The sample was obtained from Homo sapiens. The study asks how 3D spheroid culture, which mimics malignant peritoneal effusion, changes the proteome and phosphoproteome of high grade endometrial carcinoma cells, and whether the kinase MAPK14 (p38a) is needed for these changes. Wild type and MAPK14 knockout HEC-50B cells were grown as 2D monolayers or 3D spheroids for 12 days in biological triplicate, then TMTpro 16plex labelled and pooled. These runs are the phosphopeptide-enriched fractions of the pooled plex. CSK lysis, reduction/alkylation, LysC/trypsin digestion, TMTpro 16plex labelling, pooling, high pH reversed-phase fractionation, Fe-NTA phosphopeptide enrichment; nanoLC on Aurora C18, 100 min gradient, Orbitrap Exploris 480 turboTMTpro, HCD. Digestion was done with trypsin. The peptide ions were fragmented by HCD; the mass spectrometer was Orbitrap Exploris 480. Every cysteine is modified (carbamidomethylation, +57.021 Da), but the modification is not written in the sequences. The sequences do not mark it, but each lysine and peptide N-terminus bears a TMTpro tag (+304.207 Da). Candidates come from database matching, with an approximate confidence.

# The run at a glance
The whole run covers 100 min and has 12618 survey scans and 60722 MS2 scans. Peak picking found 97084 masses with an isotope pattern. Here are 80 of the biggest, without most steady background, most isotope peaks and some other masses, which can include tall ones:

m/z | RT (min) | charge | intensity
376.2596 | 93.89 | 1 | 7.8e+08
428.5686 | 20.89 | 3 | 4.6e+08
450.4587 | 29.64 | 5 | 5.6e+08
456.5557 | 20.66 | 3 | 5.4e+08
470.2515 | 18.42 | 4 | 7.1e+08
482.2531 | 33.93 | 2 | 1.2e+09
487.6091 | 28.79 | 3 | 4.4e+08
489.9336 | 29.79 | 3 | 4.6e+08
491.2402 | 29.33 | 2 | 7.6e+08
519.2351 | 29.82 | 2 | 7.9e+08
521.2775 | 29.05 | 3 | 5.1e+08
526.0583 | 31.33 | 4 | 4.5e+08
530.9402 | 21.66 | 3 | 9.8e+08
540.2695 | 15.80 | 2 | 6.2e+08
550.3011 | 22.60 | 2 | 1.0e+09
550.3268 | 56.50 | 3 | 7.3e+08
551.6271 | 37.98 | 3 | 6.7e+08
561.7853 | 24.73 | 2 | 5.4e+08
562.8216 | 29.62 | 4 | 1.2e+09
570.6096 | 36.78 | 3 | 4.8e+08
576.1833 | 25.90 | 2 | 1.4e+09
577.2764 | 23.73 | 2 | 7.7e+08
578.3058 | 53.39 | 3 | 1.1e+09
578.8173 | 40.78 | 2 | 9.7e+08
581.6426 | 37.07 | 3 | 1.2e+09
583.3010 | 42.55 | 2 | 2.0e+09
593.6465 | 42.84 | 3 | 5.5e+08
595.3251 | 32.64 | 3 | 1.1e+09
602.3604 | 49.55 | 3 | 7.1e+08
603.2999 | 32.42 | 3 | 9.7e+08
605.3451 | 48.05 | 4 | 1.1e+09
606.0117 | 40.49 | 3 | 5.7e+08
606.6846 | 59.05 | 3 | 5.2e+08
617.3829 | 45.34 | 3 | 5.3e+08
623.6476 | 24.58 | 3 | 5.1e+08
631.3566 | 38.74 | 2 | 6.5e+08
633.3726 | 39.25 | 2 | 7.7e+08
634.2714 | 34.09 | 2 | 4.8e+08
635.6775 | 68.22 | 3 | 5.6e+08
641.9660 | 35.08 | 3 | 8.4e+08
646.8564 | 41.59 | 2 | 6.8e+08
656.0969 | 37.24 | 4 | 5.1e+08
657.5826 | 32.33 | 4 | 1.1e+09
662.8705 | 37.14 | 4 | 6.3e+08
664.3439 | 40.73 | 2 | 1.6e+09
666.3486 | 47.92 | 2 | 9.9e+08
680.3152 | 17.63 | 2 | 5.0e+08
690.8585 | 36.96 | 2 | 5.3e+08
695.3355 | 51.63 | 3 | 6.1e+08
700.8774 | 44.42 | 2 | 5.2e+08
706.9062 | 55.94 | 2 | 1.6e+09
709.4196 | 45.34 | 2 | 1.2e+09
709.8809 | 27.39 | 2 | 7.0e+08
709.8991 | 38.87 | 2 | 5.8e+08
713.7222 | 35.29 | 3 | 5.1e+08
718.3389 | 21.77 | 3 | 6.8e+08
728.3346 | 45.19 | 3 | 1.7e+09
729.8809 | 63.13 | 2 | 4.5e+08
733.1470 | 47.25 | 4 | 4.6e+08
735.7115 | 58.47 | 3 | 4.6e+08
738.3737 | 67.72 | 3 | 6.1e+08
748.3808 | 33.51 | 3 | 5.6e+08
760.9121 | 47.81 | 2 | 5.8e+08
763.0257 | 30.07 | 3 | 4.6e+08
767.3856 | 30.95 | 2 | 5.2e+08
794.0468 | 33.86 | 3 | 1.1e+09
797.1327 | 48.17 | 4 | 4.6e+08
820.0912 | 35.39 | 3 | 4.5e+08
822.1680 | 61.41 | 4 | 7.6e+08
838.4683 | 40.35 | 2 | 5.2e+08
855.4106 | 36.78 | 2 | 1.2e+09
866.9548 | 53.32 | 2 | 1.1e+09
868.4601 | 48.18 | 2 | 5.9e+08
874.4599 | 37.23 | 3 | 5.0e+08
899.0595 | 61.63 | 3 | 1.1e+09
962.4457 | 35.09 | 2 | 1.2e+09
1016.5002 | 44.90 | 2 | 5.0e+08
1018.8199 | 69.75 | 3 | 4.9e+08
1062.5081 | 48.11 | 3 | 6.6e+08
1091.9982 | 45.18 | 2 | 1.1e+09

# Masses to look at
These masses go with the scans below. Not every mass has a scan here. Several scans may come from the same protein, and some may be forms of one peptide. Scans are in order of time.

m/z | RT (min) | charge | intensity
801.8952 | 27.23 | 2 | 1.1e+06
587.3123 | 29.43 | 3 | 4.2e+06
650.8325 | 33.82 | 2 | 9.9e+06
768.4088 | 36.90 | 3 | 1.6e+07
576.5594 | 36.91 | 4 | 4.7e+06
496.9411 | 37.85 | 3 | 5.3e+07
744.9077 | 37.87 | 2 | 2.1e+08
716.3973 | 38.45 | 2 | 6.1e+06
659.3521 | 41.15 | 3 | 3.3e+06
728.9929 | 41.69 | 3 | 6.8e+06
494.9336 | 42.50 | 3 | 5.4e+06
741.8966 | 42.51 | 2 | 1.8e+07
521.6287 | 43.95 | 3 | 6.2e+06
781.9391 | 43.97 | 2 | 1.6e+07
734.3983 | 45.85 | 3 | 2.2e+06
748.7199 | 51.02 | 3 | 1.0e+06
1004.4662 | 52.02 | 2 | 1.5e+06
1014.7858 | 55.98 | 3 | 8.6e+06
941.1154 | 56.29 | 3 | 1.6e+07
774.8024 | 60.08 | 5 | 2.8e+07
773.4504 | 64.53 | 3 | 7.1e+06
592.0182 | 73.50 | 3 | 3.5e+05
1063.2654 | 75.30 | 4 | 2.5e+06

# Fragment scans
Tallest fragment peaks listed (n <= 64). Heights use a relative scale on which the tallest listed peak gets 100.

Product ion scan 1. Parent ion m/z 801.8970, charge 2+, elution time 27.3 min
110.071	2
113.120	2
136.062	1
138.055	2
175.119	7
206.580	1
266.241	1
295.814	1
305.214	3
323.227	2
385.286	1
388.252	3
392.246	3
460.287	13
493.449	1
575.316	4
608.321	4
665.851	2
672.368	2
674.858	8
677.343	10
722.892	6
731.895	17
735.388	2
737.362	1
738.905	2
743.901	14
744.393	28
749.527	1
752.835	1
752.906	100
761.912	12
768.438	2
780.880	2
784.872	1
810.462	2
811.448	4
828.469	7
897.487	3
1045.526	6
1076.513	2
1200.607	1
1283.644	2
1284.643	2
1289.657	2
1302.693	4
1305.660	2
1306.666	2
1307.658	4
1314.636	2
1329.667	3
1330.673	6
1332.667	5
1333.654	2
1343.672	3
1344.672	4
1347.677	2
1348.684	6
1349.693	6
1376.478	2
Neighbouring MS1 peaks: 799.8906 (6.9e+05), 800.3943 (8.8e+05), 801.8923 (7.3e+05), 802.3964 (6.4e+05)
Ions assigned: prec-H3PO4++ = 752.91; y4+ = 460.29; b4-H3PO4+ = 677.34; y1+ = 175.12; y7+ = 828.47; b7-H3PO4+ = 1045.53; y5+ = 575.32; y7-NH3+ = 811.45; b3+ = 608.32; whole tag = 305.21; y8-H3PO4+ = 897.49; b1+ = 392.25; y7-H2O+ = 810.46; b10-H3PO4++ = 665.85
Suggested sequence: SSES(+79.97)PRDSVVR
Match confidence: confident
From: Hyccin 2 (HYCC2, Q8IXS8)

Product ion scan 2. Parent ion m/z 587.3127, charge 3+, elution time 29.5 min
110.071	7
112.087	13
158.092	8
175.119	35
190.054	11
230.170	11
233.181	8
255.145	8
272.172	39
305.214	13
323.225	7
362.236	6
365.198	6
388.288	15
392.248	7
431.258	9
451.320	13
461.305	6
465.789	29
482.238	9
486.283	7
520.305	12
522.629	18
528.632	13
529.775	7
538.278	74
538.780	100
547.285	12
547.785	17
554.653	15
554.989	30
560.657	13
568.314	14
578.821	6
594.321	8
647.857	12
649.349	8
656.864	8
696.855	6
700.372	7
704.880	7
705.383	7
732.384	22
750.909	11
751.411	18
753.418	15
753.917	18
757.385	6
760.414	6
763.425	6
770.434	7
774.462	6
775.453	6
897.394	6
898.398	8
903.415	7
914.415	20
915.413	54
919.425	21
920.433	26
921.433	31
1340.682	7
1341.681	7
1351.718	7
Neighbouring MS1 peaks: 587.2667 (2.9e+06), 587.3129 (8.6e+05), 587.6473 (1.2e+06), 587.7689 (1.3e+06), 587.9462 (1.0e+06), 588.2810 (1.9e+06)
Ions assigned: y2+ = 272.17; y1+ = 175.12; prec-H3PO4+++ 13C = 554.99; y5++ = 465.79; b4-H3PO4+ = 732.38; y6-NH3++ = 547.79; prec-H3PO4+++ = 554.65; whole tag = 305.21; imm R-NH3 = 112.09; b2+ = 520.31; y1-NH3+ = 158.09; b3+ = 649.35; y2-NH3+ = 255.15; b1+ = 392.25
Suggested sequence: SQET(+79.97)PEKPR
Match confidence: confident
From: Male-specific lethal 1 homolog (MSL1, Q68DK7)

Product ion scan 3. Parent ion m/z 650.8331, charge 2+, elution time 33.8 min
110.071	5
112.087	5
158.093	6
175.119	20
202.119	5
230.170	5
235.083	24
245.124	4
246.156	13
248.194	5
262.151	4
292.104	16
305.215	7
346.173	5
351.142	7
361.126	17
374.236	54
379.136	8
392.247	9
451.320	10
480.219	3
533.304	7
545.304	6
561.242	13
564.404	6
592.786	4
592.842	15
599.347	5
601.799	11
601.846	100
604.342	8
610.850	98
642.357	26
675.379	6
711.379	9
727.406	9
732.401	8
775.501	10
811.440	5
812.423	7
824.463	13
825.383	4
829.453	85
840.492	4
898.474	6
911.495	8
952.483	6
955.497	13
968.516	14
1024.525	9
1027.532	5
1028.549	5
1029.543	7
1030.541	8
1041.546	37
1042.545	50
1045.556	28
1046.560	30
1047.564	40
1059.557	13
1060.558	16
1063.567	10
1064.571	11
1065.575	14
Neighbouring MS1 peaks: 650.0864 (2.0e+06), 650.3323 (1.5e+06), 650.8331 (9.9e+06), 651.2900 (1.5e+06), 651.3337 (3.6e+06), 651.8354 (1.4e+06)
Ions assigned: prec-H3PO4++ = 601.85; y9+ = 829.45; y1+ = 175.12; b6-H3PO4+ = 727.41; y6+ = 604.34; y8+ = 732.40; y9-NH3+ = 812.42; whole tag = 305.22; y5+ = 533.30; y1-NH3+ = 158.09; y7+ = 675.38; b4-H3PO4+ = 599.35; y9-H2O+ = 811.44; y3-NH3+ = 346.17; imm R-NH3 = 112.09; b7-H3PO4+ = 840.49; y2+ = 262.15; b6+ = 825.38; y2-NH3+ = 245.12
Suggested sequence: S(+79.97)PGAAGLTSR
Match confidence: confident
From: HCLS1-binding protein 3 (HS1BP3, Q53T59)

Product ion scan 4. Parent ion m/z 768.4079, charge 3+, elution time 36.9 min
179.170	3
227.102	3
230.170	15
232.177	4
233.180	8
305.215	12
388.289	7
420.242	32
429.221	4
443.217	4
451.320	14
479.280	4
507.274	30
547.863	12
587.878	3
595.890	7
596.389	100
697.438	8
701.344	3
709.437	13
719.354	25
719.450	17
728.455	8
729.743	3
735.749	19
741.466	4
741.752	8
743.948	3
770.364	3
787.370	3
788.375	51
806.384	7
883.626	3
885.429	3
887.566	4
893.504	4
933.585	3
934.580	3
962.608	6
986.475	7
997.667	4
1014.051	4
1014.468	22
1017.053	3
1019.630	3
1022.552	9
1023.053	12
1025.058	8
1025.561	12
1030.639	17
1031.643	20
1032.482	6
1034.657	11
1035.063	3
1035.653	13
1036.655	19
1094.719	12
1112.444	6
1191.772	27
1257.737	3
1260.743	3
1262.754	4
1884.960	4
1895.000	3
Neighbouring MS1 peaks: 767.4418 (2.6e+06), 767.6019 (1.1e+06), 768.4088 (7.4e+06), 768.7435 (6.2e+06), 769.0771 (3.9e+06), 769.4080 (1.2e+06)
Ions assigned: y5++ = 596.39; b5-H3PO4+ = 788.38; b1+ = 420.24; b2+ = 507.27; y5+ = 1191.77; b4+ = 719.35; b7-H3PO4+ = 1014.47; prec-H3PO4+++ = 735.75; y1+ = 451.32; y7++ = 709.44; y4+ = 1094.72; whole tag = 305.22; y4++ = 547.86; b7+ = 1112.44; y11-H3PO4++ = 893.50; a2+ = 479.28; y3+ = 997.67; y8-H3PO4++ = 743.95; internal PE = 227.10; b4-H2O+ = 701.34; y5-NH3++ = 587.88; y2+ = 883.63; b6-H3PO4+ = 885.43
Suggested sequence: DSPDS(+79.97)PEPPNKK
Match confidence: confident
From: Integrator complex subunit 13 (INTS13, Q9NVM9)

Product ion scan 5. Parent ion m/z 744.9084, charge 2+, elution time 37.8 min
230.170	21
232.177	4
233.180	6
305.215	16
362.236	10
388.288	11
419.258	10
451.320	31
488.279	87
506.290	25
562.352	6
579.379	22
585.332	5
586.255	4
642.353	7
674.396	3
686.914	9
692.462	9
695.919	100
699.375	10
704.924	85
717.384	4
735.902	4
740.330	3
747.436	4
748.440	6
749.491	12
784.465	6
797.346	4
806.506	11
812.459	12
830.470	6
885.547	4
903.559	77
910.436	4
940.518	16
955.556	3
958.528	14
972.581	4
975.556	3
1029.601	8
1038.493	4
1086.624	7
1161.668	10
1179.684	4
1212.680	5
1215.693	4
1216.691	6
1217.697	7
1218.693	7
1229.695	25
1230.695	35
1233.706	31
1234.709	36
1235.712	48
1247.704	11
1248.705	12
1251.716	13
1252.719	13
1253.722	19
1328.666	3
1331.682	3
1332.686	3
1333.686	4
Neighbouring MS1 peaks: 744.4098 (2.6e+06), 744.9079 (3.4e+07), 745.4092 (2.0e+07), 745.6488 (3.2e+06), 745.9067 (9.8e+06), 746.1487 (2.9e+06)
Ions assigned: prec-H3PO4++ = 695.92; b3-H3PO4+ = 488.28; y6+ = 903.56; y1+ = 451.32; y2+ = 579.38; whole tag = 305.22; b8-H3PO4+ = 940.52; y4+ = 749.49; b7-H3PO4+ = 812.46; y5+ = 806.51; b6-H3PO4+ = 699.38; b1+ = 362.24; b2+ = 419.26; y3+ = 692.46; y8-H3PO4+ = 1029.60; b5-H3PO4+ = 642.35; y2-NH3+ = 562.35; b4-H3PO4+ = 585.33; y7-H3PO4+ = 972.58; b7+ = 910.44; b3+ = 586.26; b8+ = 1038.49; b6+ = 797.35; prec-H2O++ = 735.90; b5+ = 740.33
Suggested sequence: GGS(+79.97)PGGLQK
Match confidence: confident
From: Protein phosphatase 1 regulatory subunit 14A (PPP1R14A, Q96A00)

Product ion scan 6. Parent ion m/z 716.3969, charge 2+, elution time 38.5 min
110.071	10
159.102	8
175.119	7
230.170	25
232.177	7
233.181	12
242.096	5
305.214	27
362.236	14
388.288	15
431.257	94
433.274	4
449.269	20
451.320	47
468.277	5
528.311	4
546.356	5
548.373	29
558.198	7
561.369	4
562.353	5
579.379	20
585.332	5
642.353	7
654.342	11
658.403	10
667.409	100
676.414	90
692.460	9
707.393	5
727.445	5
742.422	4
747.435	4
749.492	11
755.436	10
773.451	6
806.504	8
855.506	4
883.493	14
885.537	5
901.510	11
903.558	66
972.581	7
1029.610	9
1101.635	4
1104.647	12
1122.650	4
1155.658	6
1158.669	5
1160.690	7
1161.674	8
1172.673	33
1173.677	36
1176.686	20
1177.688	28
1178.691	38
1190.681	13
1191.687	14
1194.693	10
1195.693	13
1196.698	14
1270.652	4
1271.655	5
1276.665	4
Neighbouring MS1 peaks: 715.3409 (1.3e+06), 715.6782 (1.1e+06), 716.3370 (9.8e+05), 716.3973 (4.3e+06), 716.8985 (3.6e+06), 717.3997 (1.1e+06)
Compared with scan 5, the neutral mass is about 57.02 Da lighter. The peaks in common include that scan's b1+, y1+, y2+, y3+, y5+ and y6+.
Ions assigned: prec-H3PO4++ = 667.41; b2-H3PO4+ = 431.26; y6+ = 903.56; y1+ = 451.32; whole tag = 305.21; y2+ = 579.38; b1+ = 362.24; b7-H3PO4+ = 883.49; b6-H3PO4+ = 755.44; y3+ = 692.46; y5+ = 806.50; b5-H3PO4+ = 642.35; y7-H3PO4+ = 972.58; b4-H3PO4+ = 585.33; y2-NH3+ = 562.35; prec-H2O++ = 707.39; y2-H2O+ = 561.37; b3-H3PO4+ = 528.31
Suggested sequence: GS(+79.97)PGGLQK
Match confidence: confident
From: Protein phosphatase 1 regulatory subunit 14A (PPP1R14A, Q96A00)

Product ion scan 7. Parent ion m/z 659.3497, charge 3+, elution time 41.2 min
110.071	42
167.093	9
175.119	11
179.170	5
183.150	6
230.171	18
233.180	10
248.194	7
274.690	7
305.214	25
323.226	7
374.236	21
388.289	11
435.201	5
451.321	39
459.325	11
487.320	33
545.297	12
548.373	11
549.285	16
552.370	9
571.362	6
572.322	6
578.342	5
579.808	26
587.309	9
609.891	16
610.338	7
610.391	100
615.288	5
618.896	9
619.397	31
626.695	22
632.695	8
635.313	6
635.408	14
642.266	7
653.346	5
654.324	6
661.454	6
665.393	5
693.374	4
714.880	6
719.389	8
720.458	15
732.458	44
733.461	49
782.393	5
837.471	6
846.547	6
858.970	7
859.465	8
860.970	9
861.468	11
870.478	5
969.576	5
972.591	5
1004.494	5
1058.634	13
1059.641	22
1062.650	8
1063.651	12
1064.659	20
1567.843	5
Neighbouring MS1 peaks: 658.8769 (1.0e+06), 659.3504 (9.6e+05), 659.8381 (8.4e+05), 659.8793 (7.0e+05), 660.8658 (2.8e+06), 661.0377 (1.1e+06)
Ions assigned: y1+ = 451.32; b8-H3PO4++ = 579.81; whole tag = 305.21; prec-H3PO4+++ = 626.70; b2+ = 549.29; y4+ = 720.46; b7++ = 545.30; y2+ = 552.37; b4+ = 719.39; y10-H3PO4++ = 665.39; prec-H2O+++ = 653.35
Suggested sequence: EDLGVRDS(+79.97)PATK
Match confidence: confident
From: Kelch-like protein 24 (KLHL24, Q6TFL4)

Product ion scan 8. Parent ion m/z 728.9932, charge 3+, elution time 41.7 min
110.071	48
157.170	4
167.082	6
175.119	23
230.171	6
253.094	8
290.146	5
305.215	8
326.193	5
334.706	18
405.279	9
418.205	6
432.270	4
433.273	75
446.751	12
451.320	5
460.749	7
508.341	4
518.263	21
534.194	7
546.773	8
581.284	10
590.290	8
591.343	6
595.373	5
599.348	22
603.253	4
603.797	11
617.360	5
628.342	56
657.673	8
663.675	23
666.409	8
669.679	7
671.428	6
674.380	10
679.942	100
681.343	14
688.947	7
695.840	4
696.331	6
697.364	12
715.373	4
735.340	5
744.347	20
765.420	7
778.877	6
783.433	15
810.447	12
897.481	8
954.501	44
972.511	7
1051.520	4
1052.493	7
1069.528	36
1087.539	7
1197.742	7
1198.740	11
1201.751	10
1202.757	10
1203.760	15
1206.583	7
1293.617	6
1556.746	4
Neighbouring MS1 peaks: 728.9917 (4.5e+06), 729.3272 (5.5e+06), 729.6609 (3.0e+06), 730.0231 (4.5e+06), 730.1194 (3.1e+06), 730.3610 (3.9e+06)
Ions assigned: b1+ = 433.27; y5+ = 628.34; imm H = 110.07; y9-H3PO4+ = 954.50; y10-H3PO4+ = 1069.53; y1+ = 175.12; b3-H3PO4+ = 599.35; b7-H3PO4++ = 518.26; b5-H3PO4+ = 783.43; y6-H3PO4+ = 697.36; y7-H3PO4+ = 810.45; y11-H3PO4++ = 603.80; a1+ = 405.28; y8-H3PO4+ = 897.48; b9-H3PO4++ = 590.29; b8-H3PO4++ = 546.77; internal HD = 253.09; whole tag = 305.22; y11-H3PO4+ = 1206.58; b6-H3PO4++ = 460.75; y12-H3PO4+ = 1293.62; y3+ = 418.21; prec-H3PO4+++ = 696.33; y2+ = 290.15; y13-H3PO4++ = 695.84
Suggested sequence: QPS(+79.97)PSHDGSLS(+79.97)PLQDR
Match confidence: fairly confident
Runners-up: QPSPS(+79.97)HDGSLS(+79.97)PLQDR [doubtful]
From: Protein phosphatase 1 regulatory subunit 14A (PPP1R14A, Q96A00)

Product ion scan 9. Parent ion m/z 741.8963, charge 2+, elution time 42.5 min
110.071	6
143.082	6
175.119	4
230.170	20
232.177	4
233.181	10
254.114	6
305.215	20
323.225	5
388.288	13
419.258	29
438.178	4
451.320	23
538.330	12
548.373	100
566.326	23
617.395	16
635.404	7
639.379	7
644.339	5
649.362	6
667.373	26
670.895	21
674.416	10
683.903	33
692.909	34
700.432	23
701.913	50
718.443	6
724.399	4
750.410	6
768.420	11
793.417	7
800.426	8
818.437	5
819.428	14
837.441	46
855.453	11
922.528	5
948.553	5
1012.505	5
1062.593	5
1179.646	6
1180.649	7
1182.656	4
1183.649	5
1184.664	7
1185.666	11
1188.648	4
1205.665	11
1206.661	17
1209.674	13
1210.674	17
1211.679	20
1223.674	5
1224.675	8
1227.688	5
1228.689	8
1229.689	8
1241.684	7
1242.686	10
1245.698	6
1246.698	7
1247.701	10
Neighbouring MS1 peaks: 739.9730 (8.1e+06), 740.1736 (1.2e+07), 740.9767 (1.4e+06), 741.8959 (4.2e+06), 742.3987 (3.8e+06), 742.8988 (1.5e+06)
Ions assigned: y2+ = 548.37; b5-H3PO4+ = 837.44; prec-H3PO4++ = 692.91; b1+ = 419.26; b3+ = 667.37; y1+ = 451.32; b2+ = 566.33; whole tag = 305.22; y3-H3PO4+ = 617.40; a2+ = 538.33; b4+ = 768.42; a3+ = 639.38; b4-H2O+ = 750.41; y4-H3PO4+ = 718.44; b3-H2O+ = 649.36
Suggested sequence: NFTTS(+79.97)PK
Match confidence: fairly confident
Runners-up: NFTT(+79.97)SPK [doubtful]
From: Ubiquitin carboxyl-terminal hydrolase 4 (USP4, Q13107)

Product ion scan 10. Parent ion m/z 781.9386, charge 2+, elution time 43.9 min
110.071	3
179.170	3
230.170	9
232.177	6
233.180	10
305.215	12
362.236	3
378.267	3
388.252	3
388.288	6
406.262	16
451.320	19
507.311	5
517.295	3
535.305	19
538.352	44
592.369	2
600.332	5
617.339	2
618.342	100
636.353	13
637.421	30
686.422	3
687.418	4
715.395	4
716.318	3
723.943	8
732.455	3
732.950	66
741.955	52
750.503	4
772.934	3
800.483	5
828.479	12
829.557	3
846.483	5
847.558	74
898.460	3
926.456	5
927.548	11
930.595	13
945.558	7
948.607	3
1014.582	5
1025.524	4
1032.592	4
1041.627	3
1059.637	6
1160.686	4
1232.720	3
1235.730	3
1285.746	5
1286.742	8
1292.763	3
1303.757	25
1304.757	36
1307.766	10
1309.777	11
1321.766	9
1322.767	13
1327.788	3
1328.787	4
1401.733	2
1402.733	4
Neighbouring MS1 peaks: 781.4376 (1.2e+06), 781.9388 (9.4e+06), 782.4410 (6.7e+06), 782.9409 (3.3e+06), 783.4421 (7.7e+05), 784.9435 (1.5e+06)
Ions assigned: b3-H3PO4+ = 618.34; y5+ = 847.56; prec-H3PO4++ = 732.95; y2+ = 538.35; y3+ = 637.42; b2+ = 535.31; y1+ = 451.32; b1+ = 406.26; y6-H3PO4+ = 930.60; whole tag = 305.22; b5-H3PO4+ = 828.48; b6-H3PO4+ = 927.55; y7-H3PO4+ = 1059.64; b7-H3PO4+ = 1014.58; b5+ = 926.46; a2+ = 507.31; b4-H3PO4+ = 715.40; y4+ = 750.50; b6+ = 1025.52; a5+ = 898.46; b2-H2O+ = 517.30; prec-H2O++ = 772.93; a1+ = 378.27; b3+ = 716.32
Suggested sequence: TET(+79.97)PIVSK
Match confidence: confident
From: Vesicle-associated membrane protein-associated protein B/C (VAPB, O95292)

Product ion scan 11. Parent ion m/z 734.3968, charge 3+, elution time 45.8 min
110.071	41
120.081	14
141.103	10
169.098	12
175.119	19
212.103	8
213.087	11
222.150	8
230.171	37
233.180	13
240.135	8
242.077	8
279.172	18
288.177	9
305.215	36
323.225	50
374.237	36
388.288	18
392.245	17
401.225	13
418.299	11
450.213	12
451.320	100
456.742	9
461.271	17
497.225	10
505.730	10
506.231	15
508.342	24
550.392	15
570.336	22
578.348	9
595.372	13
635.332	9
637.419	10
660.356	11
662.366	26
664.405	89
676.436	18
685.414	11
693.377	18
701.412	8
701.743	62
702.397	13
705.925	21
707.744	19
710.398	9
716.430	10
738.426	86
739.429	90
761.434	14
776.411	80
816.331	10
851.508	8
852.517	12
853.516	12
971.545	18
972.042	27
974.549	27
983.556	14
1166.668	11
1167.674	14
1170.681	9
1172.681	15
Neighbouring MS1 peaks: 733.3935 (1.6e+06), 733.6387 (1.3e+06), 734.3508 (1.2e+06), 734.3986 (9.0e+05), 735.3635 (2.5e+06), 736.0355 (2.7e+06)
Ions assigned: y1+ = 451.32; y9++ = 664.41; b5-H3PO4+ = 776.41; prec-H3PO4+++ = 701.74; whole tag = 305.22; y10-H3PO4++ = 705.93; b4+ = 693.38; y3+ = 676.44; b1+ = 392.25; b2-H2O+ = 461.27; b3+ = 578.35
Suggested sequence: SSVDT(+79.97)PPRLSTPQK
Match confidence: fairly confident
From: Male-specific lethal 1 homolog (MSL1, Q68DK7)

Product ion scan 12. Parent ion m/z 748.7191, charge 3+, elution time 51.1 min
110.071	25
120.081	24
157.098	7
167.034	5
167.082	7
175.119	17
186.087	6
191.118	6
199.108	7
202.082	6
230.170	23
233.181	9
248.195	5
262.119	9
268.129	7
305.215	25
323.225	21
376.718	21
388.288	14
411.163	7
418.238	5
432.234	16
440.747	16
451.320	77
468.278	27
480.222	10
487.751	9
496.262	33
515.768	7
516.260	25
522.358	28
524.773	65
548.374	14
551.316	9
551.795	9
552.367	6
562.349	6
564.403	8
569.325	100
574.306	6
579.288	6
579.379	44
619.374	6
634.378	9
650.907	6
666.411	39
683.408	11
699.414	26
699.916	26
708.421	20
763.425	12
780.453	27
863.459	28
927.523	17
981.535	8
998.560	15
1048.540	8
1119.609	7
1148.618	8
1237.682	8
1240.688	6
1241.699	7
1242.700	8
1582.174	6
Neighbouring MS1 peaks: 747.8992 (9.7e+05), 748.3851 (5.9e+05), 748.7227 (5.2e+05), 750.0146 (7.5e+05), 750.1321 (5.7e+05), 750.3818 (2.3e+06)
Ions assigned: b2+ = 569.33; y1+ = 451.32; y3+ = 579.38; y4+ = 666.41; y2+ = 522.36; b5-H3PO4+ = 863.46; y5+ = 780.45; b1+ = 468.28; whole tag = 305.22; imm F = 120.08; y6+ = 927.52; y7+ = 998.56; y5-NH3+ = 763.43; internal FN = 262.12; b2-H2O+ = 551.32; b7-H3PO4+ = 1048.54; y7-NH3+ = 981.54; internal GV = 157.10; internal TP = 199.11; internal QG = 186.09; y3-NH3+ = 562.35; internal NS = 202.08
Suggested sequence: YTPS(+79.97)QQGVAFNSGAK as its M+1 isotope
Match confidence: confident
From: SNW domain-containing protein 1 (SNW1, Q13573)

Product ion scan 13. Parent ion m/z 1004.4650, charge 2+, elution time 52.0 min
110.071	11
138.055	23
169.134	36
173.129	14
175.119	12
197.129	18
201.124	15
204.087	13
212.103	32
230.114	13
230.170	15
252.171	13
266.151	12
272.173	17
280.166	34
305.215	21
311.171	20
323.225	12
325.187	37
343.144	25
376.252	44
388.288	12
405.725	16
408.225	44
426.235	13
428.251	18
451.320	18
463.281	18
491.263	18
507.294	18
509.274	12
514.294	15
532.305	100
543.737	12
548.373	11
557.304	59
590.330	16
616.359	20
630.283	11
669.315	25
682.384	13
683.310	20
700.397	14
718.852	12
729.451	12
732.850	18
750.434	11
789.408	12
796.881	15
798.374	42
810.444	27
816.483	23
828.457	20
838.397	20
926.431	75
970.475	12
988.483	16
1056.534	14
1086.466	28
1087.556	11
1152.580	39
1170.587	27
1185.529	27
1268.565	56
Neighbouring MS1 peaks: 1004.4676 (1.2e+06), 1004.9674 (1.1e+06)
Ions assigned: b3-H3PO4+ = 532.31; b6+ = 926.43; b9-H3PO4+ = 1268.57; b1+ = 376.25; b5+ = 798.37; internal PVQ = 325.19; b7+ = 1086.47; b8+ = 1185.53; whole tag = 305.22; b6-H3PO4+ = 828.46; y4-H2O+ = 428.25; b2+ = 463.28; b7-H3PO4+ = 988.48; b5-H3PO4+ = 700.40; internal PVQT = 426.24; b3+ = 630.28; b8-H3PO4+ = 1087.56
Suggested sequence: ASS(+79.97)PAQCVT(+79.97)PVQTVV
Match confidence: confident
From: Phosphatidylinositol-3,5-bisphosphate 3-phosphatase MTMR2 (MTMR2, Q13614)

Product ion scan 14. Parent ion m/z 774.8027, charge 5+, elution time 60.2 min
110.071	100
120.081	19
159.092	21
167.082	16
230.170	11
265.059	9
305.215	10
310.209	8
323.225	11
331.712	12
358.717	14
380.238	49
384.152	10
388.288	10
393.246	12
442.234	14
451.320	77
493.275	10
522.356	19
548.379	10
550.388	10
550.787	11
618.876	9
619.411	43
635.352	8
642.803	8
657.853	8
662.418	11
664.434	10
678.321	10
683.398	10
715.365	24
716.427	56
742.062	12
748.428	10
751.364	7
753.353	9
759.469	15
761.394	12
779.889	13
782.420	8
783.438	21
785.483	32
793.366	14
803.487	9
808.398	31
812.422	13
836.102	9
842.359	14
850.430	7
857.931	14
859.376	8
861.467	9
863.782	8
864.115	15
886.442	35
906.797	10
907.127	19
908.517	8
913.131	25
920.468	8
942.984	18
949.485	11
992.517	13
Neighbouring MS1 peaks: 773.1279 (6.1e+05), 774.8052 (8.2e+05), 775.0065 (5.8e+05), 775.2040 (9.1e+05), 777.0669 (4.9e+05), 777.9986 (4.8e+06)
Ions assigned: imm H = 110.07; y1+ = 451.32; y3+ = 619.41; b14++ = 886.44; y5-H3PO4+ = 785.48; b12++ = 808.40; b10++ = 715.37; y2+ = 522.36; b15++ = 942.98; y5++ = 442.23; b13++ = 857.93; b16++ = 992.52; b20+++ = 812.42; b11++ = 779.89; y5-H3PO4++ = 393.25; b7++ = 550.79; b6++ = 493.28; whole tag = 305.22; b21+++ = 836.10; internal PS(+79.97) = 265.06; y3++ = 310.21; b9++ = 657.85
Suggested sequence: RPTPNDDTLDEGVGLVHSNIATEHIPS(+79.97)PAK as its M+1 isotope
Match confidence: fairly confident
From: Hydroxymethylglutaryl-CoA synthase, cytoplasmic (HMGCS1, Q01581)

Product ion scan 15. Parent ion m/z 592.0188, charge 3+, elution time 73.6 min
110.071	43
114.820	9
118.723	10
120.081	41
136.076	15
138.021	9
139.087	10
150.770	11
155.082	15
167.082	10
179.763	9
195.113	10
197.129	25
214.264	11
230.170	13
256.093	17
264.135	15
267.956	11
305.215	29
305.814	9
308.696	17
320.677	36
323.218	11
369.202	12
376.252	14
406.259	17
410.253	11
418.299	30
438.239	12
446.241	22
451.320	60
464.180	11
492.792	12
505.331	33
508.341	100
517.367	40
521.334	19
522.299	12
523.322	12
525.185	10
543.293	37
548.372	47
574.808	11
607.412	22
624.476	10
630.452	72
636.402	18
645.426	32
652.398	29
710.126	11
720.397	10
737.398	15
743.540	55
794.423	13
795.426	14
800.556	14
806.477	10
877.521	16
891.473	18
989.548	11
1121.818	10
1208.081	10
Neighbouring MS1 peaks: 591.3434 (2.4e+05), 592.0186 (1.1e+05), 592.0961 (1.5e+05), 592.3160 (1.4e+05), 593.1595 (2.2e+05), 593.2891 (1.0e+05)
Ions assigned: y2+ = 508.34; b3+ = 630.45; y1+ = 451.32; b4+ = 743.54; b2+ = 517.37; b1+ = 418.30; whole tag = 305.22; y3+ = 607.41; b5+ = 800.56
Suggested sequence: LVLLGES(+79.97)AVGK
Match confidence: fairly confident
From: Ras-related protein Rab-5C (RAB5C, P51148) (or a close relative)

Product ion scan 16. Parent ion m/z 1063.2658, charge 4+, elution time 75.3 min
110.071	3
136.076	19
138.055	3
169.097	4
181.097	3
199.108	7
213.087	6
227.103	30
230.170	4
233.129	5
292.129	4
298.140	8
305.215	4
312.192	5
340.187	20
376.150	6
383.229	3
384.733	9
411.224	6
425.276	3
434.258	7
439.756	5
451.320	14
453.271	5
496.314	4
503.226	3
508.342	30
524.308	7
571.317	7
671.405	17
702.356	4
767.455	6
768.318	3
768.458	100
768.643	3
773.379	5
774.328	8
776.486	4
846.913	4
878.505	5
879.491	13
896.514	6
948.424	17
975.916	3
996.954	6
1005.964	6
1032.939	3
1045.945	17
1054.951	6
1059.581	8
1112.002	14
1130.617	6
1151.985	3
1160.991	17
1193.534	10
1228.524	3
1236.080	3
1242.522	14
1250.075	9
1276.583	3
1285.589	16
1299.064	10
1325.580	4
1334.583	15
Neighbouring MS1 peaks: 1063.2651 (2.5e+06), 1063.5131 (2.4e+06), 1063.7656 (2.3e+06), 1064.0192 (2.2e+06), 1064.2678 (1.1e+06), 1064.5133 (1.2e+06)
Ions assigned: y4+ = 768.46; y2+ = 508.34; internal PE = 227.10; internal PEI = 340.19; imm Y = 136.08; b15-H2O++ = 1045.95; y3+ = 671.41; b5+ = 948.42; b17++ = 1160.99; b20-H3PO4++ = 1285.59; b20++ = 1334.58; b17-H3PO4++ = 1112.00; y1+ = 451.32; b18++ = 1242.52; y5-NH3+ = 879.49; b18-H3PO4++ = 1193.53; b19++ = 1299.06; b19-H3PO4++ = 1250.08; y4++ = 384.73; internal APE = 298.14; b17+++ = 774.33; y6+ = 1059.58; b1+ = 434.26; internal TP = 199.11; internal PEIIA = 524.31; b2+ = 571.32; internal IAPE = 411.22; b15-H3PO4++ = 1005.96; y5+ = 896.51; y7+ = 1130.62; internal PD = 213.09; b15++ = 1054.95; internal PDY = 376.15; b11-H3PO4++ = 773.38; internal PEII = 453.27; b3+ = 702.36; whole tag = 305.22; internal YQ = 292.13; b12-H3PO4++ = 846.91; b20-H2O++ = 1325.58; internal AP = 169.10; b13++ = 975.92; b17-H2O++ = 1151.99; imm H = 110.07; internal TP-H2O = 181.10; b6++ = 503.23
Suggested sequence: EHMMDGVT(+79.97)TRTFCGTPDYIAPEIIAYQPYGK
Match confidence: doubtful
Runners-up: EHMMDGVTT(+79.97)RTFCGTPDYIAPEIIAYQPYGK [doubtful]; EHMMDGVTTRT(+79.97)FCGTPDYIAPEIIAYQPYGK [doubtful]
From: Protein kinase C alpha type (PRKCA, P17252)

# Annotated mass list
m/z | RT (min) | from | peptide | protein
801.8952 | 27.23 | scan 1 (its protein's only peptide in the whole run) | SSES(+79.97)PRDSVVR | HYCC2 (rests on one peptide)
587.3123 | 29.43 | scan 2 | SQET(+79.97)PEKPR | MSL1
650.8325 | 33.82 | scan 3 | S(+79.97)PGAAGLTSR | HS1BP3
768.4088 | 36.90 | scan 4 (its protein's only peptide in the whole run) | DSPDS(+79.97)PEPPNKK | INTS13 (rests on one peptide)
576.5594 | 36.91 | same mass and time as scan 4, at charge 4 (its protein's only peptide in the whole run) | DSPDS(+79.97)PEPPNKK | INTS13 (rests on one peptide)
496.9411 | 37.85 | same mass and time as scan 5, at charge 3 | GGS(+79.97)PGGLQK | PPP1R14A
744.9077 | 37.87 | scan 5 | GGS(+79.97)PGGLQK | PPP1R14A
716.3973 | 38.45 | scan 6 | GS(+79.97)PGGLQK | PPP1R14A
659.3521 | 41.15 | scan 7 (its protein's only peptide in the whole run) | EDLGVRDS(+79.97)PATK | KLHL24 (rests on one peptide)
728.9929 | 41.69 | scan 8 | QPS(+79.97)PSHDGSLS(+79.97)PLQDR (site uncertain) | PPP1R14A
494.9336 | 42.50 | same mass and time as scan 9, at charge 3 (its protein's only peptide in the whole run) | NFTTS(+79.97)PK (site uncertain) | USP4 (rests on one peptide)
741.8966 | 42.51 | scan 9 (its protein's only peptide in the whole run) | NFTTS(+79.97)PK (site uncertain) | USP4 (rests on one peptide)
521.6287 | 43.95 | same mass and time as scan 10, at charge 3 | TET(+79.97)PIVSK | VAPB
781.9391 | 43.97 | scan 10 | TET(+79.97)PIVSK | VAPB
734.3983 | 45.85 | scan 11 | SSVDT(+79.97)PPRLSTPQK | MSL1
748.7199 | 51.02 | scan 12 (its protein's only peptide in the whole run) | YTPS(+79.97)QQGVAFNSGAK as its M+1 isotope | SNW1 (rests on one peptide)
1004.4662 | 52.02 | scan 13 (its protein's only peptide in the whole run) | ASS(+79.97)PAQCVT(+79.97)PVQTVV | MTMR2 (rests on one peptide)
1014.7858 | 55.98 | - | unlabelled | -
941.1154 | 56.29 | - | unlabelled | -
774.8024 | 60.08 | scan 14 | RPTPNDDTLDEGVGLVHSNIATEHIPS(+79.97)PAK as its M+1 isotope | HMGCS1
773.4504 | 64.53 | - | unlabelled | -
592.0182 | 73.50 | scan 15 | LVLLGES(+79.97)AVGK | RAB5C (or a close relative)
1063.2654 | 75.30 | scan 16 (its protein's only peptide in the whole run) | EHMMDGVT(+79.97)TRTFCGTPDYIAPEIIAYQPYGK (site uncertain) | PRKCA (rests on one peptide)

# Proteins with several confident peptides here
- Scans 2 and 11: 2 peptides of Male-specific lethal 1 homolog (MSL1, Q68DK7). These scans cover residues 383-405 of its 614 residues.
- Scans 5, 6 and 8: 3 peptides of Protein phosphatase 1 regulatory subunit 14A (PPP1R14A, Q96A00). These scans cover residues 24-32 and 126-141 of its 147 residues.